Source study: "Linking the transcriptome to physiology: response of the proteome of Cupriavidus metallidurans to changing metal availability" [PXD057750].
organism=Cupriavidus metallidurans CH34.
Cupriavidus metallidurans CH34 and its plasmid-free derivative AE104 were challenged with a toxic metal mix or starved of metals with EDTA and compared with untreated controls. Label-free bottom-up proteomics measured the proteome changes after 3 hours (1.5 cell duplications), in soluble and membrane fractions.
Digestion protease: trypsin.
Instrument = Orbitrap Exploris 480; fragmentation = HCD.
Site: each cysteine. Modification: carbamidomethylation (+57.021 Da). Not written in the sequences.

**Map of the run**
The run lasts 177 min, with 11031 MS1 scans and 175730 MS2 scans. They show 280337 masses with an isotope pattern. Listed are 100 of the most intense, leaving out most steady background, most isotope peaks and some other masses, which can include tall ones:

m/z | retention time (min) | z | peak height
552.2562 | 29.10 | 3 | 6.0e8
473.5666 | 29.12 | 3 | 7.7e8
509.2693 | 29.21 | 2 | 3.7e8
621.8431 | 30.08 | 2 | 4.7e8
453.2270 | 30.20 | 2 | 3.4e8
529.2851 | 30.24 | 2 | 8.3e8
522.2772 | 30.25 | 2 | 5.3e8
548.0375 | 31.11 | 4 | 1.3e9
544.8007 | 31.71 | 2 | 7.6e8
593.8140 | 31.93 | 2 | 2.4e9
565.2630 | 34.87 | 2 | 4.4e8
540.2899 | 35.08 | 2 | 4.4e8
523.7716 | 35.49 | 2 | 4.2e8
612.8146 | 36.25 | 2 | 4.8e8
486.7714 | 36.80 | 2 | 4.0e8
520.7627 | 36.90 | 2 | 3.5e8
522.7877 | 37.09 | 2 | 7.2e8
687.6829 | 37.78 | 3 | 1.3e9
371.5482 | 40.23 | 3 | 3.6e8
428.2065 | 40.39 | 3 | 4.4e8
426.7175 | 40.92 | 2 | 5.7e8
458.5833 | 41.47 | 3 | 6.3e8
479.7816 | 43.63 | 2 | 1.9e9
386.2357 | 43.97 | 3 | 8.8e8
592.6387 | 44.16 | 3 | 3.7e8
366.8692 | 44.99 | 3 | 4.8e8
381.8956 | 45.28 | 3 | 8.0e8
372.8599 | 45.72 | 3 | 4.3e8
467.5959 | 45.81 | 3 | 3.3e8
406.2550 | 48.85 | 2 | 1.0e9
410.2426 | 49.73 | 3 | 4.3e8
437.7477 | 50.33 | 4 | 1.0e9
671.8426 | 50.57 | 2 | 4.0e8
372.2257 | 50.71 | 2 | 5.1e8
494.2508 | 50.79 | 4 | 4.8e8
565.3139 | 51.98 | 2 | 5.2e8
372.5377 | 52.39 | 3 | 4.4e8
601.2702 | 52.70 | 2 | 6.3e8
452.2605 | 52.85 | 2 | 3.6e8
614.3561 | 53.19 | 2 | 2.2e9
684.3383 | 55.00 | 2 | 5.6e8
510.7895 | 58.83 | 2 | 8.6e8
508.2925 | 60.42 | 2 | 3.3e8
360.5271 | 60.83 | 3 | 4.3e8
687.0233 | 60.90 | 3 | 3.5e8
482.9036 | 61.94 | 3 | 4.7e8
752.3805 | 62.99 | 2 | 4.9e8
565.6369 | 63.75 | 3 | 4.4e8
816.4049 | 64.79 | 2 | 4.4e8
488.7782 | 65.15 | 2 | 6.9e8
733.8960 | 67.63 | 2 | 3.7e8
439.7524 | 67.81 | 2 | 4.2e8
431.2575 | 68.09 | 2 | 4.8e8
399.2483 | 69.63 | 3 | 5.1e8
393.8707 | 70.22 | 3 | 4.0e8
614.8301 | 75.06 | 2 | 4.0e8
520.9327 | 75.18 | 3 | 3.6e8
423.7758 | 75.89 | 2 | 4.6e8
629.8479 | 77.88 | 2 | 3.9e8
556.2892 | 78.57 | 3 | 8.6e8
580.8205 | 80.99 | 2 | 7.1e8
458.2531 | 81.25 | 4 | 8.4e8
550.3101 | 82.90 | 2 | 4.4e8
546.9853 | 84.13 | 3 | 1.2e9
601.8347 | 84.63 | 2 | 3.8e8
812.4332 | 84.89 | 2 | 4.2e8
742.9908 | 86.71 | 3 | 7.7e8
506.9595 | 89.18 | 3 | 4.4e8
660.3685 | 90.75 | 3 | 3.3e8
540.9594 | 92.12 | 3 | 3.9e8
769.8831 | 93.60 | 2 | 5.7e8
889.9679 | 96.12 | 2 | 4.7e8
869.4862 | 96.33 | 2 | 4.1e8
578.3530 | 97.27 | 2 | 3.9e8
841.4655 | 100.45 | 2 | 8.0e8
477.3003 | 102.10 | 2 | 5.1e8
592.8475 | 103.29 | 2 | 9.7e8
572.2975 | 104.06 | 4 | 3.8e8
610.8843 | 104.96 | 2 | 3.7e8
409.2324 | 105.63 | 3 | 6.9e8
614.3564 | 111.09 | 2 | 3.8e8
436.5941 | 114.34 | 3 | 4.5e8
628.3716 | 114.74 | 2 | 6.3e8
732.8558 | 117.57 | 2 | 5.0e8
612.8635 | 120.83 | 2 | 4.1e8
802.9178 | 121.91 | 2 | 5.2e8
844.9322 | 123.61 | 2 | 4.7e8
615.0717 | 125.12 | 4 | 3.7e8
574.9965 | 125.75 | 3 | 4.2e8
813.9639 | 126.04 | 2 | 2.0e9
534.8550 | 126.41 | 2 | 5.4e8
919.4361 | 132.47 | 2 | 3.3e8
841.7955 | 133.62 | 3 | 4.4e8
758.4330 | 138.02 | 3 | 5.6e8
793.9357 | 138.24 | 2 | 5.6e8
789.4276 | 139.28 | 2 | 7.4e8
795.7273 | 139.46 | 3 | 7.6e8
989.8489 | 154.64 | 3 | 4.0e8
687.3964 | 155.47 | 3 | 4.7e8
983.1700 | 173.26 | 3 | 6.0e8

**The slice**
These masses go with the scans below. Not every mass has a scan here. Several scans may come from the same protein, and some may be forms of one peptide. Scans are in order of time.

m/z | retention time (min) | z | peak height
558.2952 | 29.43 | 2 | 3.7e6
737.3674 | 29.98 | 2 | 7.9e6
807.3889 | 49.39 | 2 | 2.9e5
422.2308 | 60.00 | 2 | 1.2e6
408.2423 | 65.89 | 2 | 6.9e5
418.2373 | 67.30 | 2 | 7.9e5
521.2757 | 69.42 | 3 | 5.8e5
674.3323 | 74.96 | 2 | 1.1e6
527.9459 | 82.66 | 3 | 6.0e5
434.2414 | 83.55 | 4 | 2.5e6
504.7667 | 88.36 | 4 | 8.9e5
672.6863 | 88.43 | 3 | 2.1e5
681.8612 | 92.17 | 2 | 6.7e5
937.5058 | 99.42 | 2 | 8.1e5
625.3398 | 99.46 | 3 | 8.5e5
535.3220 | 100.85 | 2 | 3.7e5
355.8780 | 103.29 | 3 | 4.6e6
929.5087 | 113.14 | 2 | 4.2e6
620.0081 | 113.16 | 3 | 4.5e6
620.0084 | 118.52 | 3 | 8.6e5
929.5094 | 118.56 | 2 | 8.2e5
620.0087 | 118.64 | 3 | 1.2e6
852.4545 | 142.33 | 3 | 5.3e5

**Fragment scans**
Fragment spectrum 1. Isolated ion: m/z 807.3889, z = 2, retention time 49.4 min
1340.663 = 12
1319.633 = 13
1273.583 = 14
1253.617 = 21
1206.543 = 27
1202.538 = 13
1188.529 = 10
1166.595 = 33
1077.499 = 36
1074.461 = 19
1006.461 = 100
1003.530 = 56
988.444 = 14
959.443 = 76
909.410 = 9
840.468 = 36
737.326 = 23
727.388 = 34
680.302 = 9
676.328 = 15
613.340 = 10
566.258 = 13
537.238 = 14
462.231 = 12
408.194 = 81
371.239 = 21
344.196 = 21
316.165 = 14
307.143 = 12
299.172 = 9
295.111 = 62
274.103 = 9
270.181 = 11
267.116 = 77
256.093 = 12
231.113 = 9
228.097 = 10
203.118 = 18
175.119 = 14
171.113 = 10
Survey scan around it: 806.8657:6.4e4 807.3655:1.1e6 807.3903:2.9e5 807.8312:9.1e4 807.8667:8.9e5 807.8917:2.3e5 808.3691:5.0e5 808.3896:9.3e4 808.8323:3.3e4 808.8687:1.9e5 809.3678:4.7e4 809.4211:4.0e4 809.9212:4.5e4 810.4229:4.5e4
Peptide: IGVAAQDPADVDAESR
Posterior probability: 98%
From: Periplasmic beta-glucosidase (bglX, Q1LG63)
Assignments: b2 at 171.113 | y1 at 175.119 | b3 at 270.181 | int(GVAA) at 299.172 | y4 at 462.231 | y6 at 676.328 | y9 at 959.443 | y10 at 1074.461 | y11 at 1202.538
Another precursor seems to contribute: M[Oxidation]FIEAPTAGNSATCK/2 at m/z 807.37, with b2 at 295.111 | y2 at 307.143 | b3 at 408.194 | b4 at 537.238 | y5 at 566.258 | y6 at 680.302 | y7 at 737.326 | y9 at 909.410 | y10 at 1006.461 | y11 at 1077.499 | b12 at 1206.543 | y13 at 1319.633

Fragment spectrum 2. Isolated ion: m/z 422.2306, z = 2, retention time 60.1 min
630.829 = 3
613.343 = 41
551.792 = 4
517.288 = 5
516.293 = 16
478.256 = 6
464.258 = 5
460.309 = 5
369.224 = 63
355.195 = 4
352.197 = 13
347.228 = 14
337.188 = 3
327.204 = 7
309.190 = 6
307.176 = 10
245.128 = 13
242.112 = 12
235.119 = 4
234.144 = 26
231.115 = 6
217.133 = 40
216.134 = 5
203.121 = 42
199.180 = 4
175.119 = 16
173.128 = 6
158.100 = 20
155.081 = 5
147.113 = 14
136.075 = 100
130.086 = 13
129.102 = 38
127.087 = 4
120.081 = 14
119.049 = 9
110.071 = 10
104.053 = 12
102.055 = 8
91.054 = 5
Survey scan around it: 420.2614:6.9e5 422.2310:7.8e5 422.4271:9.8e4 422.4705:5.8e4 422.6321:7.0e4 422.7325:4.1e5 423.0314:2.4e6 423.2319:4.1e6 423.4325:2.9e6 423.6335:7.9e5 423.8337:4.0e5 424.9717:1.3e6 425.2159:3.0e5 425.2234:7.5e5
Peptide: MVPFPPR
Posterior probability: 95%
From: Short-chain alcohol dehydrogenase/3-hydroxyacyl-CoA dehydrogenase (Rmet_0531, Q1LR09)
Assignments: M immonium at 104.053 | F immonium at 120.081 | y1 at 175.119 | a2 at 203.121 | b2 at 231.115 | y5++ at 307.176 | y3-NH3 at 352.197 | y3 at 369.224 | y4 at 516.293 | y5 at 613.343

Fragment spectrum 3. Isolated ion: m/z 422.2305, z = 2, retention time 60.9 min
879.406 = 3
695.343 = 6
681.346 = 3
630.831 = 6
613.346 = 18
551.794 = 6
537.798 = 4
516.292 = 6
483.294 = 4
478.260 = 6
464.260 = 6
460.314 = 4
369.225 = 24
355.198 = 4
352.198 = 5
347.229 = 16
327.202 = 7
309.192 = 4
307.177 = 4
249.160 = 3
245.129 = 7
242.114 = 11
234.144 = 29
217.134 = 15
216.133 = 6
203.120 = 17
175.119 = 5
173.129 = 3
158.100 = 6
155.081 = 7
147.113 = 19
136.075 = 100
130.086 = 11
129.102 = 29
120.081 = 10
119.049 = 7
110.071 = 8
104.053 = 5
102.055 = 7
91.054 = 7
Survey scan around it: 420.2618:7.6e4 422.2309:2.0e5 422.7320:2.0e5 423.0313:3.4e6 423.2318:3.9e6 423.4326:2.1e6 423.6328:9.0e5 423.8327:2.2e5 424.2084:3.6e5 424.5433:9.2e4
Same precursor as scan 2. Shared peaks include that scan's y1, y3, y4, y5 and y5++.
Peptide: MVPFPPR
Posterior probability: 95%
From: Short-chain alcohol dehydrogenase/3-hydroxyacyl-CoA dehydrogenase (Rmet_0531, Q1LR09)
Assignments: M immonium at 104.053 | F immonium at 120.081 | y1 at 175.119 | a2 at 203.120 | y5++ at 307.177 | y3-NH3 at 352.198 | y3 at 369.225 | y4 at 516.292 | y5 at 613.346

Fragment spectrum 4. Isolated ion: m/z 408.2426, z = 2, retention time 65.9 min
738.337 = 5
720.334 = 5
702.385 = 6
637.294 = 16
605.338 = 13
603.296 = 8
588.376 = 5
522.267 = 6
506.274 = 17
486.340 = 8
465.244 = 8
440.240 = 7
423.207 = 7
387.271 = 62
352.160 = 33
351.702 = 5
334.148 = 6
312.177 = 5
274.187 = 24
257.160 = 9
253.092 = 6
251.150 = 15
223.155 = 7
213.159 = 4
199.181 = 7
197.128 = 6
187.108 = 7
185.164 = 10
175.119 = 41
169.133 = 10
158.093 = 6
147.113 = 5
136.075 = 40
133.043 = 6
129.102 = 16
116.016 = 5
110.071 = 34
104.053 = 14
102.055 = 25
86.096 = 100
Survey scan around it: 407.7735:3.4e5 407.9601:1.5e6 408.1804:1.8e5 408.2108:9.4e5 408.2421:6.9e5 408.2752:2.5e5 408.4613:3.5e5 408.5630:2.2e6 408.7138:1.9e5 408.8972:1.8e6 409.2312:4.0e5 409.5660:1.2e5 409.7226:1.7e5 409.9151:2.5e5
Peptide: LPVSFPR
Posterior probability: 75%
From: Periplasmic beta-glucosidase (bglX, Q1LG63), if the peptide is right
Assignments: L/I immonium at 86.096 | y1-NH3 at 158.093 | y1 at 175.119 | y6++ at 351.702 | y4 at 506.274 | y5 at 605.338 | y6 at 702.385
Another precursor seems to contribute: DVHIGDTVIVR/3 at m/z 408.56, with y2 at 274.187 | b3 at 352.160 | y3 at 387.271 | b4 at 465.244 | y4 at 486.340 | b5 at 522.267 | b6 at 637.294 | b7 at 738.337

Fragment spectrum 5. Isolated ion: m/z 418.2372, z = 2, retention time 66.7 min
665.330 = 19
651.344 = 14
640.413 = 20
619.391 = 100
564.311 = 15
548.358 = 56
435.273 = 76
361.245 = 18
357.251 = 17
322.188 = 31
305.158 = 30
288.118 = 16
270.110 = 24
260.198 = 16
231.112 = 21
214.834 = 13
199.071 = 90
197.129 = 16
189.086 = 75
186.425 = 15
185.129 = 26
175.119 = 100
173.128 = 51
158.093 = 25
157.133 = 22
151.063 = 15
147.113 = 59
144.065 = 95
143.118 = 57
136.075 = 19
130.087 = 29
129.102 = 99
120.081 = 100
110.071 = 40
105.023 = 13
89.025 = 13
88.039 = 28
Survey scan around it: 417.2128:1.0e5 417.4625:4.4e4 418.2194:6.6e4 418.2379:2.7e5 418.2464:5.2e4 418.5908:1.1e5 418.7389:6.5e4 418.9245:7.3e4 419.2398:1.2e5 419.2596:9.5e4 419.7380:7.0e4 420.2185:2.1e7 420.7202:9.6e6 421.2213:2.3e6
Peptide: DTALIFR
Posterior probability: 98%
From: 2-nitropropane dioxygenase, NPD (Rmet_5434, Q1LC33)
Assignments: a1 at 88.039 | F immonium at 120.081 | int(AL-CO) at 157.133 | y1-NH3 at 158.093 | y1 at 175.119 | int(AL) at 185.129 | a2 at 189.086 | b2-H2O at 199.071 | b3-H2O at 270.110 | b3 at 288.118 | y2-NH3 at 305.158 | y2 at 322.188 | y3 at 435.273 | y4 at 548.358 | y5 at 619.391

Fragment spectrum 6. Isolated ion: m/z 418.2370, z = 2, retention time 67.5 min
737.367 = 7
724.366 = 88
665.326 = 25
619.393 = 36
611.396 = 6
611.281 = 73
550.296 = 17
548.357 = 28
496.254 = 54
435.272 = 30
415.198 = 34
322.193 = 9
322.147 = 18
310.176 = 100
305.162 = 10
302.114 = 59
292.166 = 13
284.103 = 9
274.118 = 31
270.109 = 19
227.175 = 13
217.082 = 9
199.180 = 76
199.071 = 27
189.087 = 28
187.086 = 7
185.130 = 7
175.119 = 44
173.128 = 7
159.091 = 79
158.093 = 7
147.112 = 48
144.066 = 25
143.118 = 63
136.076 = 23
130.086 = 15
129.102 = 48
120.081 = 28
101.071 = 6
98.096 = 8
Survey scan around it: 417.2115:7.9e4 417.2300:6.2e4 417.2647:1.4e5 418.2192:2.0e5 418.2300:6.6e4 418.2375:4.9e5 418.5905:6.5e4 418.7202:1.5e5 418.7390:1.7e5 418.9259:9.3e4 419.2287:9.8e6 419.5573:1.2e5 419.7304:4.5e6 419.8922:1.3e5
Same precursor as scan 5. The peaks in common include that scan's y1, y3, y4 and y5.
Peptide: DTALIFR
Posterior probability: 99%
From: 2-nitropropane dioxygenase, NPD (Rmet_5434, Q1LC33)
Assignments: F immonium at 120.081 | y1-NH3 at 158.093 | y1 at 175.119 | a2 at 189.087 | b2-H2O at 199.071 | b2 at 217.082 | b3-H2O at 270.109 | y2-NH3 at 305.162 | y3 at 435.272 | y4 at 548.357 | y5 at 619.393

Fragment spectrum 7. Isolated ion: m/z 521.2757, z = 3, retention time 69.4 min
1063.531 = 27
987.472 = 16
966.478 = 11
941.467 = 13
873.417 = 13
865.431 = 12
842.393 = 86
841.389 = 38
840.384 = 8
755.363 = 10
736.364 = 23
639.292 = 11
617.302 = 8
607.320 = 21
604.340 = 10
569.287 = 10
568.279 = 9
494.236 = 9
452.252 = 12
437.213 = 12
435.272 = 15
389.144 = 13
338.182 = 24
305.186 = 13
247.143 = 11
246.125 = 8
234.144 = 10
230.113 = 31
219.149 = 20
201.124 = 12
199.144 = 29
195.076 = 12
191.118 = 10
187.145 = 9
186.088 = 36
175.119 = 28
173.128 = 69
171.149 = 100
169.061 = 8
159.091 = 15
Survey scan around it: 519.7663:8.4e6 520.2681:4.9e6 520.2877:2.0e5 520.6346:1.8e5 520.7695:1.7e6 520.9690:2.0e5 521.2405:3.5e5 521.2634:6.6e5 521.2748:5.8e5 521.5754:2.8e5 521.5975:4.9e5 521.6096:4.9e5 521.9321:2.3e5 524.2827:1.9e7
Peptide: SIGQIPTYYNHLR
Posterior probability: 90%
From: Periplasmic beta-glucosidase (bglX, Q1LG63)
Assignments: a2 at 173.128 | y1 at 175.119 | b2 at 201.124 | y6 at 865.431 | y7 at 966.478 | y8 at 1063.531
Another precursor seems to contribute: TQVFVNHEGDLFR/3 at m/z 521.26, with b2 at 230.113 | y3 at 435.272 | y5 at 607.320 | y6 at 736.364 | y7 at 873.417

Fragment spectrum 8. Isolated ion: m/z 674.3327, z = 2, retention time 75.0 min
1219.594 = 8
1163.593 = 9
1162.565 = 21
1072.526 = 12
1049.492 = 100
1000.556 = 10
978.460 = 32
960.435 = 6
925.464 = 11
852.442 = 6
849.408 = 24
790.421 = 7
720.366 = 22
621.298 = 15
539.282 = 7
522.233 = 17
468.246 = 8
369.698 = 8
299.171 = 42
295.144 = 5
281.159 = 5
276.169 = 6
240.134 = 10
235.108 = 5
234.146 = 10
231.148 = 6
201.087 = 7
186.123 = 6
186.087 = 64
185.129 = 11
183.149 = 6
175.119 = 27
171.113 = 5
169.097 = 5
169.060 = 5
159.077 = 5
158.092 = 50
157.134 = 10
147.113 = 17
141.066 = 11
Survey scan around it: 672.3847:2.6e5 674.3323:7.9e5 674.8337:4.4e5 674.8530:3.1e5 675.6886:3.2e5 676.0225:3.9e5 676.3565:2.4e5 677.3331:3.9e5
Peptide: NAIAEEVVSMER
Posterior probability: 99%
From: 2-nitropropane dioxygenase, NPD (Rmet_5434, Q1LC33)
Assignments: int(AI-CO) at 157.134 | a2 at 158.092 | b2-NH3 at 169.060 | y1 at 175.119 | int(AI) at 185.129 | b2 at 186.087 | int(AE) at 201.087 | b3-H2O at 281.159 | b3 at 299.171 | y4 at 522.233 | y5 at 621.298 | y6 at 720.366 | y7 at 849.408 | y8-H2O at 960.435 | y8 at 978.460 | y9 at 1049.492 | y10 at 1162.565

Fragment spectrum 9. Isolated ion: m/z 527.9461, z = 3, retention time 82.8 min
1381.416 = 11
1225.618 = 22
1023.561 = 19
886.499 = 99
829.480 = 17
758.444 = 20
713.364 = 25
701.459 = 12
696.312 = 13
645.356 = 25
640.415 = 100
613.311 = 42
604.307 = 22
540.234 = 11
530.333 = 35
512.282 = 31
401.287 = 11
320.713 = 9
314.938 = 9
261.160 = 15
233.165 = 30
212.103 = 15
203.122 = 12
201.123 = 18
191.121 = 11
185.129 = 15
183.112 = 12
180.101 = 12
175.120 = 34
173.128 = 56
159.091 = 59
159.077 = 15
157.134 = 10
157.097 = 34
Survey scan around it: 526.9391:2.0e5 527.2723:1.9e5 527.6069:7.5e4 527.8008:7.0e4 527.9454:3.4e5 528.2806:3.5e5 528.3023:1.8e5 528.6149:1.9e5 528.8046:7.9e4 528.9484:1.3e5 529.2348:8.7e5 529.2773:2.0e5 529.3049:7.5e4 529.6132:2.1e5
Peptide: GVTVSDHGAIDELLR
Posterior probability: 99%
From: Periplasmic beta-glucosidase (bglX, Q1LG63)
Assignments: b2 at 157.097 | int(AI-CO) at 157.134 | int(VT-CO) at 173.128 | y1 at 175.120 | int(VT-H2O) at 183.112 | int(AI) at 185.129 | int(VT) at 201.123 | y3 at 401.287 | y9++ at 512.282 | y4 at 530.333 | y11-H2O++ at 604.307 | y11++ at 613.311 | y5 at 645.356 | y13++ at 713.364 | y6 at 758.444 | y7 at 829.480 | y8 at 886.499 | y9 at 1023.561 | y11 at 1225.618

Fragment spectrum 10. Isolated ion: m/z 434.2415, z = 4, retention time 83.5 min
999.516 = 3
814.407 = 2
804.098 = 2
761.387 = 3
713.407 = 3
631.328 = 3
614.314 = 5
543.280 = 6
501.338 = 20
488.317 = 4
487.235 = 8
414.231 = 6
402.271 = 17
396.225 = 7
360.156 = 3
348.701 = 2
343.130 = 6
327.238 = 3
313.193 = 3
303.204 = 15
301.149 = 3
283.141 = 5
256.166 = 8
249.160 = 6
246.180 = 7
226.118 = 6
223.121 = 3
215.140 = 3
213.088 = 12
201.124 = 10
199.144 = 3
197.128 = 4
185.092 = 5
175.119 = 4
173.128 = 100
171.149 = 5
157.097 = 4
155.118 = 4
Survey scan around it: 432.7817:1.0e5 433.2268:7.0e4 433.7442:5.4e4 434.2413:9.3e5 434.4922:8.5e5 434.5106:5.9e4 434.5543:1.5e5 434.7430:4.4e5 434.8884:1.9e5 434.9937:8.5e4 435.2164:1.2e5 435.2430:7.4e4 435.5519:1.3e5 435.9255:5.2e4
Peptide: unassigned

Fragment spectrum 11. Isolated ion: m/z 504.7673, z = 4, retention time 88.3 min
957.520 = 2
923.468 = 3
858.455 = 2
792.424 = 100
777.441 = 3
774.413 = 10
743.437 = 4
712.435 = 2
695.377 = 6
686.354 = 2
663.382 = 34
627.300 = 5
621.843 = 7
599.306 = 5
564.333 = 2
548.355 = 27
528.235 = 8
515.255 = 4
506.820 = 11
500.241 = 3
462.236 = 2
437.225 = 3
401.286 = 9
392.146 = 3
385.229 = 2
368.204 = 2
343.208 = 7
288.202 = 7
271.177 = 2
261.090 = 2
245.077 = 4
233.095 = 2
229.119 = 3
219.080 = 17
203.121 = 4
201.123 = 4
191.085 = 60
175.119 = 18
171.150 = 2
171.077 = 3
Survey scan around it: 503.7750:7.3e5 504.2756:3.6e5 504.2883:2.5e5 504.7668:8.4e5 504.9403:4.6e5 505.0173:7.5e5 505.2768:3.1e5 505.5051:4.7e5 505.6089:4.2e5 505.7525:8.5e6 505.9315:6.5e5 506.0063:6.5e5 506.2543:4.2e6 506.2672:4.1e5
Peptide: RPGGCVFDDIRPLVTGTR
Posterior probability: 90%
From: 2-nitropropane dioxygenase, NPD (Rmet_5434, Q1LC33)
Assignments: y1 at 175.119 | b4 at 368.204 | a5 at 500.241 | y9++ at 506.820 | b5 at 528.235 | y10++ at 564.333 | a6 at 599.306 | y11++ at 621.843 | b6 at 627.300 | y12++ at 695.377 | y7 at 743.437
Another precursor seems to contribute: SMEDFLIR/2 at m/z 505.75, with b2 at 219.080 | y2 at 288.202 | y3 at 401.286 | y4 at 548.355 | y5 at 663.382 | y6 at 792.424 | y7 at 923.468

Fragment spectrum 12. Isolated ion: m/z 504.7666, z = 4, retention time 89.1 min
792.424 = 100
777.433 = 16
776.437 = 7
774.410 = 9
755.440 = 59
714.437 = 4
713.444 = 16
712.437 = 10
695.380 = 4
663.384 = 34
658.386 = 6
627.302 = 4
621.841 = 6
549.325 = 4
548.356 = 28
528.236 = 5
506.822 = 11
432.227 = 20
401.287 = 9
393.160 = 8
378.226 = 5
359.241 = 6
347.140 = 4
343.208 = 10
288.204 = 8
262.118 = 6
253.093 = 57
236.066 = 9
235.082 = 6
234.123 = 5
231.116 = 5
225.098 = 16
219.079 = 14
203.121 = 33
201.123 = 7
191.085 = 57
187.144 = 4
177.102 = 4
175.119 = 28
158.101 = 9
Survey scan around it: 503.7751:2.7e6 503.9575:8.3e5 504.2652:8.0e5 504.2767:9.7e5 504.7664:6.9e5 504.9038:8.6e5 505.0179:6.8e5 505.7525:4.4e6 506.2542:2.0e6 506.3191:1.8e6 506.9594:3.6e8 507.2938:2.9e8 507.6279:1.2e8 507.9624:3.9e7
Same precursor as scan 11. Recurring here: scan 11's b5, b6, y1, y9++, y11++ and y12++.
Peptide: RPGGCVFDDIRPLVTGTR
Posterior probability: 90%
From: 2-nitropropane dioxygenase, NPD (Rmet_5434, Q1LC33)
Assignments: y1 at 175.119 | y9++ at 506.822 | b5 at 528.236 | y11++ at 621.841 | b6 at 627.302 | y12++ at 695.380
Another precursor seems to contribute: SMEDFLIR/2 at m/z 505.75, with b2 at 219.079 | y2 at 288.204 | y3 at 401.287 | y4 at 548.356 | y5 at 663.384 | y6 at 792.424

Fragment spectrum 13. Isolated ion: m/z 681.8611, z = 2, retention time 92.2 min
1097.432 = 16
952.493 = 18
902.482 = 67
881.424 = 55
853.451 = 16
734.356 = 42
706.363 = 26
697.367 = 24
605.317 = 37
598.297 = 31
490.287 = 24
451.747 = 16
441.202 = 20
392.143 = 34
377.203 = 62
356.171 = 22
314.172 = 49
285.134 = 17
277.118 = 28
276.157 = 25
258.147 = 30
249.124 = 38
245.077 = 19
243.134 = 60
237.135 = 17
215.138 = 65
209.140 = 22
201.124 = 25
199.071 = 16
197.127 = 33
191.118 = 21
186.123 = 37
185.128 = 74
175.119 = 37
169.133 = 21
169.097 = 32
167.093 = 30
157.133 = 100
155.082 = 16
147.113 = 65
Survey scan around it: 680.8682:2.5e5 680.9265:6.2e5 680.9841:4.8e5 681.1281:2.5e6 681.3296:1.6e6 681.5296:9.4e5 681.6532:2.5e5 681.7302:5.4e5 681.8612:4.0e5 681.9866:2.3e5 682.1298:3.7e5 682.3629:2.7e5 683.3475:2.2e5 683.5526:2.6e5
Peptide: AIEFPVTEDTLK
Posterior probability: 98%
From: Periplasmic beta-glucosidase (bglX, Q1LG63)
Assignments: y1 at 147.113 | a2 at 157.133 | b2 at 185.128 | b3 at 314.172 | y8++ at 451.747 | y5 at 605.317 | y6 at 706.363 | y8 at 902.482

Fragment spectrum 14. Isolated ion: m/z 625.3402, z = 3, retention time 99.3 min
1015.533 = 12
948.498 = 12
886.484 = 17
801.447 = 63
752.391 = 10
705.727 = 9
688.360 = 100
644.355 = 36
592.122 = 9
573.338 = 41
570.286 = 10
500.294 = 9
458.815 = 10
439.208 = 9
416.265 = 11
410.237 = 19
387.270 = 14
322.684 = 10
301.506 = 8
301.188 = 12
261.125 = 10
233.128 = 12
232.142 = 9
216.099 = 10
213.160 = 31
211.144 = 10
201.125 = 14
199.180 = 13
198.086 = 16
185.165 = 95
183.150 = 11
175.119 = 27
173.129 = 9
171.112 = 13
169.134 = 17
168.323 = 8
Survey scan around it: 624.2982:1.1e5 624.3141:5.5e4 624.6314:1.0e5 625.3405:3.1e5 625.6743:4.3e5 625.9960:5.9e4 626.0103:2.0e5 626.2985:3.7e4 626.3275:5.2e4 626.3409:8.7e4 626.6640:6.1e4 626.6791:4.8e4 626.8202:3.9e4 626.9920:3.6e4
Peptide: LVQSIIGNTM[Oxidation]LN[Deamidated]GEVIR
Posterior probability: 90%
From: Short-chain alcohol dehydrogenase/3-hydroxyacyl-CoA dehydrogenase (Rmet_0531, Q1LR09)
Assignments: int(IG) at 171.112 | int(SI-CO) at 173.129 | y1 at 175.119 | a2 at 185.165 | int(QS-H2O) at 198.086 | int(SI) at 201.125 | b2 at 213.160 | int(QS) at 216.099 | int(M[Oxidation]L) at 261.125 | y3 at 387.270 | b4-H2O at 410.237 | y5 at 573.338 | y6 at 688.360 | y7 at 801.447 | y8 at 948.498

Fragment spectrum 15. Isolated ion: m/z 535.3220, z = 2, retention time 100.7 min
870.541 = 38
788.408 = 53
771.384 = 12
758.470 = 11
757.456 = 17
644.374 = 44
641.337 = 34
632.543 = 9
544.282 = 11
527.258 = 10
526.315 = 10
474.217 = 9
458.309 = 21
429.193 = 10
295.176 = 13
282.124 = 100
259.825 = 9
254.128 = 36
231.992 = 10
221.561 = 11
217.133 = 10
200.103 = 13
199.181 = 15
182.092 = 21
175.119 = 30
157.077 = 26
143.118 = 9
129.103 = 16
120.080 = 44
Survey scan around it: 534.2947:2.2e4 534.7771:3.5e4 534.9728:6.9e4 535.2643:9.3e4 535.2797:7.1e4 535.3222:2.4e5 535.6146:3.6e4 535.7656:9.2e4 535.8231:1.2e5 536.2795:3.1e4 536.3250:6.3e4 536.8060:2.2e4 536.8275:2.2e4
Peptide: QALIADLIGR
Posterior probability: 99%
From: Periplasmic beta-glucosidase (bglX, Q1LG63)
Assignments: y1 at 175.119 | b2-H2O at 182.092 | b2 at 200.103 | b3-H2O at 295.176 | y4 at 458.309 | prec-H2O++ at 526.315 | y6 at 644.374 | y7 at 757.456 | y8 at 870.541

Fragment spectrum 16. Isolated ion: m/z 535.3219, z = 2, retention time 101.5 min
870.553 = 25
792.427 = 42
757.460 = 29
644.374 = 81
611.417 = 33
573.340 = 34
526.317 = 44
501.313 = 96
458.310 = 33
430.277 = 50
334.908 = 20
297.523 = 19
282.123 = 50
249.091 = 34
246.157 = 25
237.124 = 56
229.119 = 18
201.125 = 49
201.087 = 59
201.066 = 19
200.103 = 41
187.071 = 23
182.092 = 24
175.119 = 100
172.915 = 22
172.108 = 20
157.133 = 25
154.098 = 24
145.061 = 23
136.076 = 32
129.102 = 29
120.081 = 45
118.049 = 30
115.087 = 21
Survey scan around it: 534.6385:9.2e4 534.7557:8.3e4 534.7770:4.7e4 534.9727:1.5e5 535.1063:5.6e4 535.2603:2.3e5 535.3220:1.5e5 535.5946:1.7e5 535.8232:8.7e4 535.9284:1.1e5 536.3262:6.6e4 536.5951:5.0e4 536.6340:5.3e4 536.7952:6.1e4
The same precursor as scan 15. Recurring here: scan 15's b2, y1, y4, y6, y7 and y8.
Peptide: QALIADLIGR
Posterior probability: 99%
From: Periplasmic beta-glucosidase (bglX, Q1LG63)
Assignments: a2 at 172.108 | y1 at 175.119 | b2-H2O at 182.092 | b2 at 200.103 | y4 at 458.310 | prec-H2O++ at 526.317 | y5 at 573.340 | y6 at 644.374 | y7 at 757.460 | y8 at 870.553

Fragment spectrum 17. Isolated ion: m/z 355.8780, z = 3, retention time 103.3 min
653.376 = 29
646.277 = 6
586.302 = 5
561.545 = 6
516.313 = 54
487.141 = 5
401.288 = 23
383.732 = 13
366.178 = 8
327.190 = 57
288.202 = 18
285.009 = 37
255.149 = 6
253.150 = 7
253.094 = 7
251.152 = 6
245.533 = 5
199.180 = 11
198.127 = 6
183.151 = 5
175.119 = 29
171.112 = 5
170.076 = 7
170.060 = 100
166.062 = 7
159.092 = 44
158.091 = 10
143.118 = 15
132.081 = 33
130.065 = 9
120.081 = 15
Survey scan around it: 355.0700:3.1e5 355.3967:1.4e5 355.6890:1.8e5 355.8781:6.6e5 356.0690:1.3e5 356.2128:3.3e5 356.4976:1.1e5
Peptide: WLLHDLLR
Posterior probability: 99%
From: Periplasmic beta-glucosidase (bglX, Q1LG63)
Assignments: y1-NH3 at 158.091 | W immonium at 159.092 | y1 at 175.119 | int(LH) at 251.152 | int(HD) at 253.094 | y2 at 288.202 | y5++ at 327.190 | int(LHD) at 366.178 | y6++ at 383.732 | y3 at 401.288 | y4 at 516.313 | y5 at 653.376

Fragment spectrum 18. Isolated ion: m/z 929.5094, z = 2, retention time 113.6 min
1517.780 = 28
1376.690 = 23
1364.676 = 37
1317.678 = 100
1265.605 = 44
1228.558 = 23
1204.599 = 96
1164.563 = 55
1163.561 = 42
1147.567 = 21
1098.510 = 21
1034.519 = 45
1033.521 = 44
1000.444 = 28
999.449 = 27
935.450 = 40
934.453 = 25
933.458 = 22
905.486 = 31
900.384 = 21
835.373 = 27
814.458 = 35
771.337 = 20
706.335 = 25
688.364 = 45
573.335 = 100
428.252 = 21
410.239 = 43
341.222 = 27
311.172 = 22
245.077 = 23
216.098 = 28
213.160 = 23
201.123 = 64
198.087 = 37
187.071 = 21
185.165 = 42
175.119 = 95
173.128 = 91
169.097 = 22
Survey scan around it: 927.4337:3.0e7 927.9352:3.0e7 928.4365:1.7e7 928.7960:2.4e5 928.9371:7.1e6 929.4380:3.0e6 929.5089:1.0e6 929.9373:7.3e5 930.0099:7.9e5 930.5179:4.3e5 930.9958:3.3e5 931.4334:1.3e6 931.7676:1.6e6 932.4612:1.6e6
Against scan 14, this peptide measures about 15.99 Da lighter. Shared peaks include that scan's b2, y1, y5 and y6.
Peptide: LVQSIIGNTMLN[Deamidated]GEVIR
Posterior probability: 99%
From: Short-chain alcohol dehydrogenase/3-hydroxyacyl-CoA dehydrogenase (Rmet_0531, Q1LR09)
Assignments: int(SI-CO) at 173.128 | y1 at 175.119 | a2 at 185.165 | int(GE) at 187.071 | int(QS-H2O) at 198.087 | int(SI) at 201.123 | b2 at 213.160 | int(QS) at 216.098 | b3 at 341.222 | b4-H2O at 410.239 | b4 at 428.252 | y5 at 573.335 | y6 at 688.364 | y9 at 1033.521 | y9 13C at 1034.519 | y10 at 1147.567 | y11 at 1204.599 | y12 at 1317.678 | y14 at 1517.780

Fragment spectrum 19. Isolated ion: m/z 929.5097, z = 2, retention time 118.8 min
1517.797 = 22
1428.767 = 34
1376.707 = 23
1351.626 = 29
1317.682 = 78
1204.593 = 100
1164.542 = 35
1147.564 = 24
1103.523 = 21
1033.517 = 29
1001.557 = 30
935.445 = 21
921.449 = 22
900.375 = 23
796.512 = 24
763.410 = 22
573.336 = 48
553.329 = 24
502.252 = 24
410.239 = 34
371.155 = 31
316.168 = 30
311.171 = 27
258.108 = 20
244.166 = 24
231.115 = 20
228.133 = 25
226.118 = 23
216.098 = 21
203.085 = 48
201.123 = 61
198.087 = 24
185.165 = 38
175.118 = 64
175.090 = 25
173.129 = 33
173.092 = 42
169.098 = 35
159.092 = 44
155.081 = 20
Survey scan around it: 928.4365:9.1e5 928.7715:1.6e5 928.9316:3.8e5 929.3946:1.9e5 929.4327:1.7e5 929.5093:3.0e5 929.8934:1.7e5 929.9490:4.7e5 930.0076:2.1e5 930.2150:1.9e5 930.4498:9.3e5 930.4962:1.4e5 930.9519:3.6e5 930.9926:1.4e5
The same precursor as scan 18, but 5 min later. Recurring here: scan 18's y1, y5, y9, y10, y11, y12 and y14.
Peptide: LVQSIIGNTMLN[Deamidated]GEVIR
Posterior probability: 85%
From: Short-chain alcohol dehydrogenase/3-hydroxyacyl-CoA dehydrogenase (Rmet_0531, Q1LR09)
Assignments: y1 at 175.118 | a2 at 185.165 | b4-H2O at 410.239 | y5 at 573.336 | y9 at 1033.517 | y10 at 1147.564 | y11 at 1204.593 | y12 at 1317.682 | y14 at 1517.797

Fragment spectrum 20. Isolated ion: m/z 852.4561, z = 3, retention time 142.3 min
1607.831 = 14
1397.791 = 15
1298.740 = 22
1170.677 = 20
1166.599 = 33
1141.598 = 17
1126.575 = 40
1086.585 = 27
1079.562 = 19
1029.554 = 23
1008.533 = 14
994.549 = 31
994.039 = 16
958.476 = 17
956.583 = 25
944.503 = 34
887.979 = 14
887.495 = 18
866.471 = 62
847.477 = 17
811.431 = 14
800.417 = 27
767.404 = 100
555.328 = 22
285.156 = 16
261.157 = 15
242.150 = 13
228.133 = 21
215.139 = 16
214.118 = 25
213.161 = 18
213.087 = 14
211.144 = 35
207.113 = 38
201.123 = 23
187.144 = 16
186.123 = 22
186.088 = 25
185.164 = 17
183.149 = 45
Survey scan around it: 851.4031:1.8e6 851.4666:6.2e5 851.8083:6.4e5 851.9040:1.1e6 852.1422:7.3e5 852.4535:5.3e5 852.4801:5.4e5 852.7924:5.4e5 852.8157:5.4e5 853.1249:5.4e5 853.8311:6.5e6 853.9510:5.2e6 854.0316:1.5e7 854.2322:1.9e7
Peptide: YAGETVVQFYVQDVTASVVRPVK
Posterior probability: 60%
From: Periplasmic beta-glucosidase (bglX, Q1LG63), if the peptide is right
Assignments: a2 at 207.113 | y9 at 956.583 | y11 at 1170.677 | y12 at 1298.740 | y13 at 1397.791

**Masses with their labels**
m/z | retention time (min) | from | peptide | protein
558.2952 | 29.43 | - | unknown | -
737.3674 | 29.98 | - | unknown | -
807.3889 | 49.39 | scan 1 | IGVAAQDPADVDAESR | bglX
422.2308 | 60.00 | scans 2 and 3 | MVPFPPR | Short-chain alcohol dehydrogenase/3-hydroxyacyl-CoA dehydrogenase (Q1LR09)
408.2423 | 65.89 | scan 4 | LPVSFPR (uncertain) | bglX, if the peptide is right
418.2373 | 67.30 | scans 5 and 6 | DTALIFR | 2-nitropropane dioxygenase, NPD (Q1LC33)
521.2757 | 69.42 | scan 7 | SIGQIPTYYNHLR | bglX
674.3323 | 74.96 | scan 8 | NAIAEEVVSMER | 2-nitropropane dioxygenase, NPD (Q1LC33)
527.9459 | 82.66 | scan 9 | GVTVSDHGAIDELLR | bglX
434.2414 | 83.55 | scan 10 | unknown | -
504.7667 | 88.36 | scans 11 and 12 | RPGGCVFDDIRPLVTGTR | 2-nitropropane dioxygenase, NPD (Q1LC33)
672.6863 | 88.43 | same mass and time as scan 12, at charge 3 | RPGGCVFDDIRPLVTGTR | 2-nitropropane dioxygenase, NPD (Q1LC33)
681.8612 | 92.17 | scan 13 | AIEFPVTEDTLK | bglX
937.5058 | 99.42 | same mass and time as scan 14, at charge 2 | LVQSIIGNTM[Oxidation]LN[Deamidated]GEVIR | Short-chain alcohol dehydrogenase/3-hydroxyacyl-CoA dehydrogenase (Q1LR09)
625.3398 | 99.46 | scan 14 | LVQSIIGNTM[Oxidation]LN[Deamidated]GEVIR | Short-chain alcohol dehydrogenase/3-hydroxyacyl-CoA dehydrogenase (Q1LR09)
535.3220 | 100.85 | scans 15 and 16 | QALIADLIGR | bglX
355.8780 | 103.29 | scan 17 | WLLHDLLR | bglX
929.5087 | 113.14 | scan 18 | LVQSIIGNTMLN[Deamidated]GEVIR | Short-chain alcohol dehydrogenase/3-hydroxyacyl-CoA dehydrogenase (Q1LR09)
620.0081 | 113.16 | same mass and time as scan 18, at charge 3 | LVQSIIGNTMLN[Deamidated]GEVIR | Short-chain alcohol dehydrogenase/3-hydroxyacyl-CoA dehydrogenase (Q1LR09)
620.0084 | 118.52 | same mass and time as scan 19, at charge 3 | LVQSIIGNTMLN[Deamidated]GEVIR | Short-chain alcohol dehydrogenase/3-hydroxyacyl-CoA dehydrogenase (Q1LR09)
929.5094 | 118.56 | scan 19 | LVQSIIGNTMLN[Deamidated]GEVIR | Short-chain alcohol dehydrogenase/3-hydroxyacyl-CoA dehydrogenase (Q1LR09)
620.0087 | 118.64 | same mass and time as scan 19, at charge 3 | LVQSIIGNTMLN[Deamidated]GEVIR | Short-chain alcohol dehydrogenase/3-hydroxyacyl-CoA dehydrogenase (Q1LR09)
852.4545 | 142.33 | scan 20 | YAGETVVQFYVQDVTASVVRPVK (uncertain) | bglX, if the peptide is right

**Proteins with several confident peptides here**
- Scans 1, 7, 9, 13, 15, 16 and 17: 6 peptides of Periplasmic beta-glucosidase (bglX, Q1LG63). These scans cover residues 41-50, 274-281, 288-302, 372-387, 611-623 and 729-740 of its 774 residues. Scans 4 and 20 may belong here too.
- Scans 2, 3, 14, 18 and 19: 2 peptides of Short-chain alcohol dehydrogenase/3-hydroxyacyl-CoA dehydrogenase (Rmet_0531, Q1LR09). These scans cover residues 210-216 and 226-242 of its 252 residues.
- Scans 5, 6, 8, 11 and 12: 3 peptides of 2-nitropropane dioxygenase, NPD (Rmet_5434, Q1LC33). These scans cover residues 224-230 and 241-270 of its 323 residues.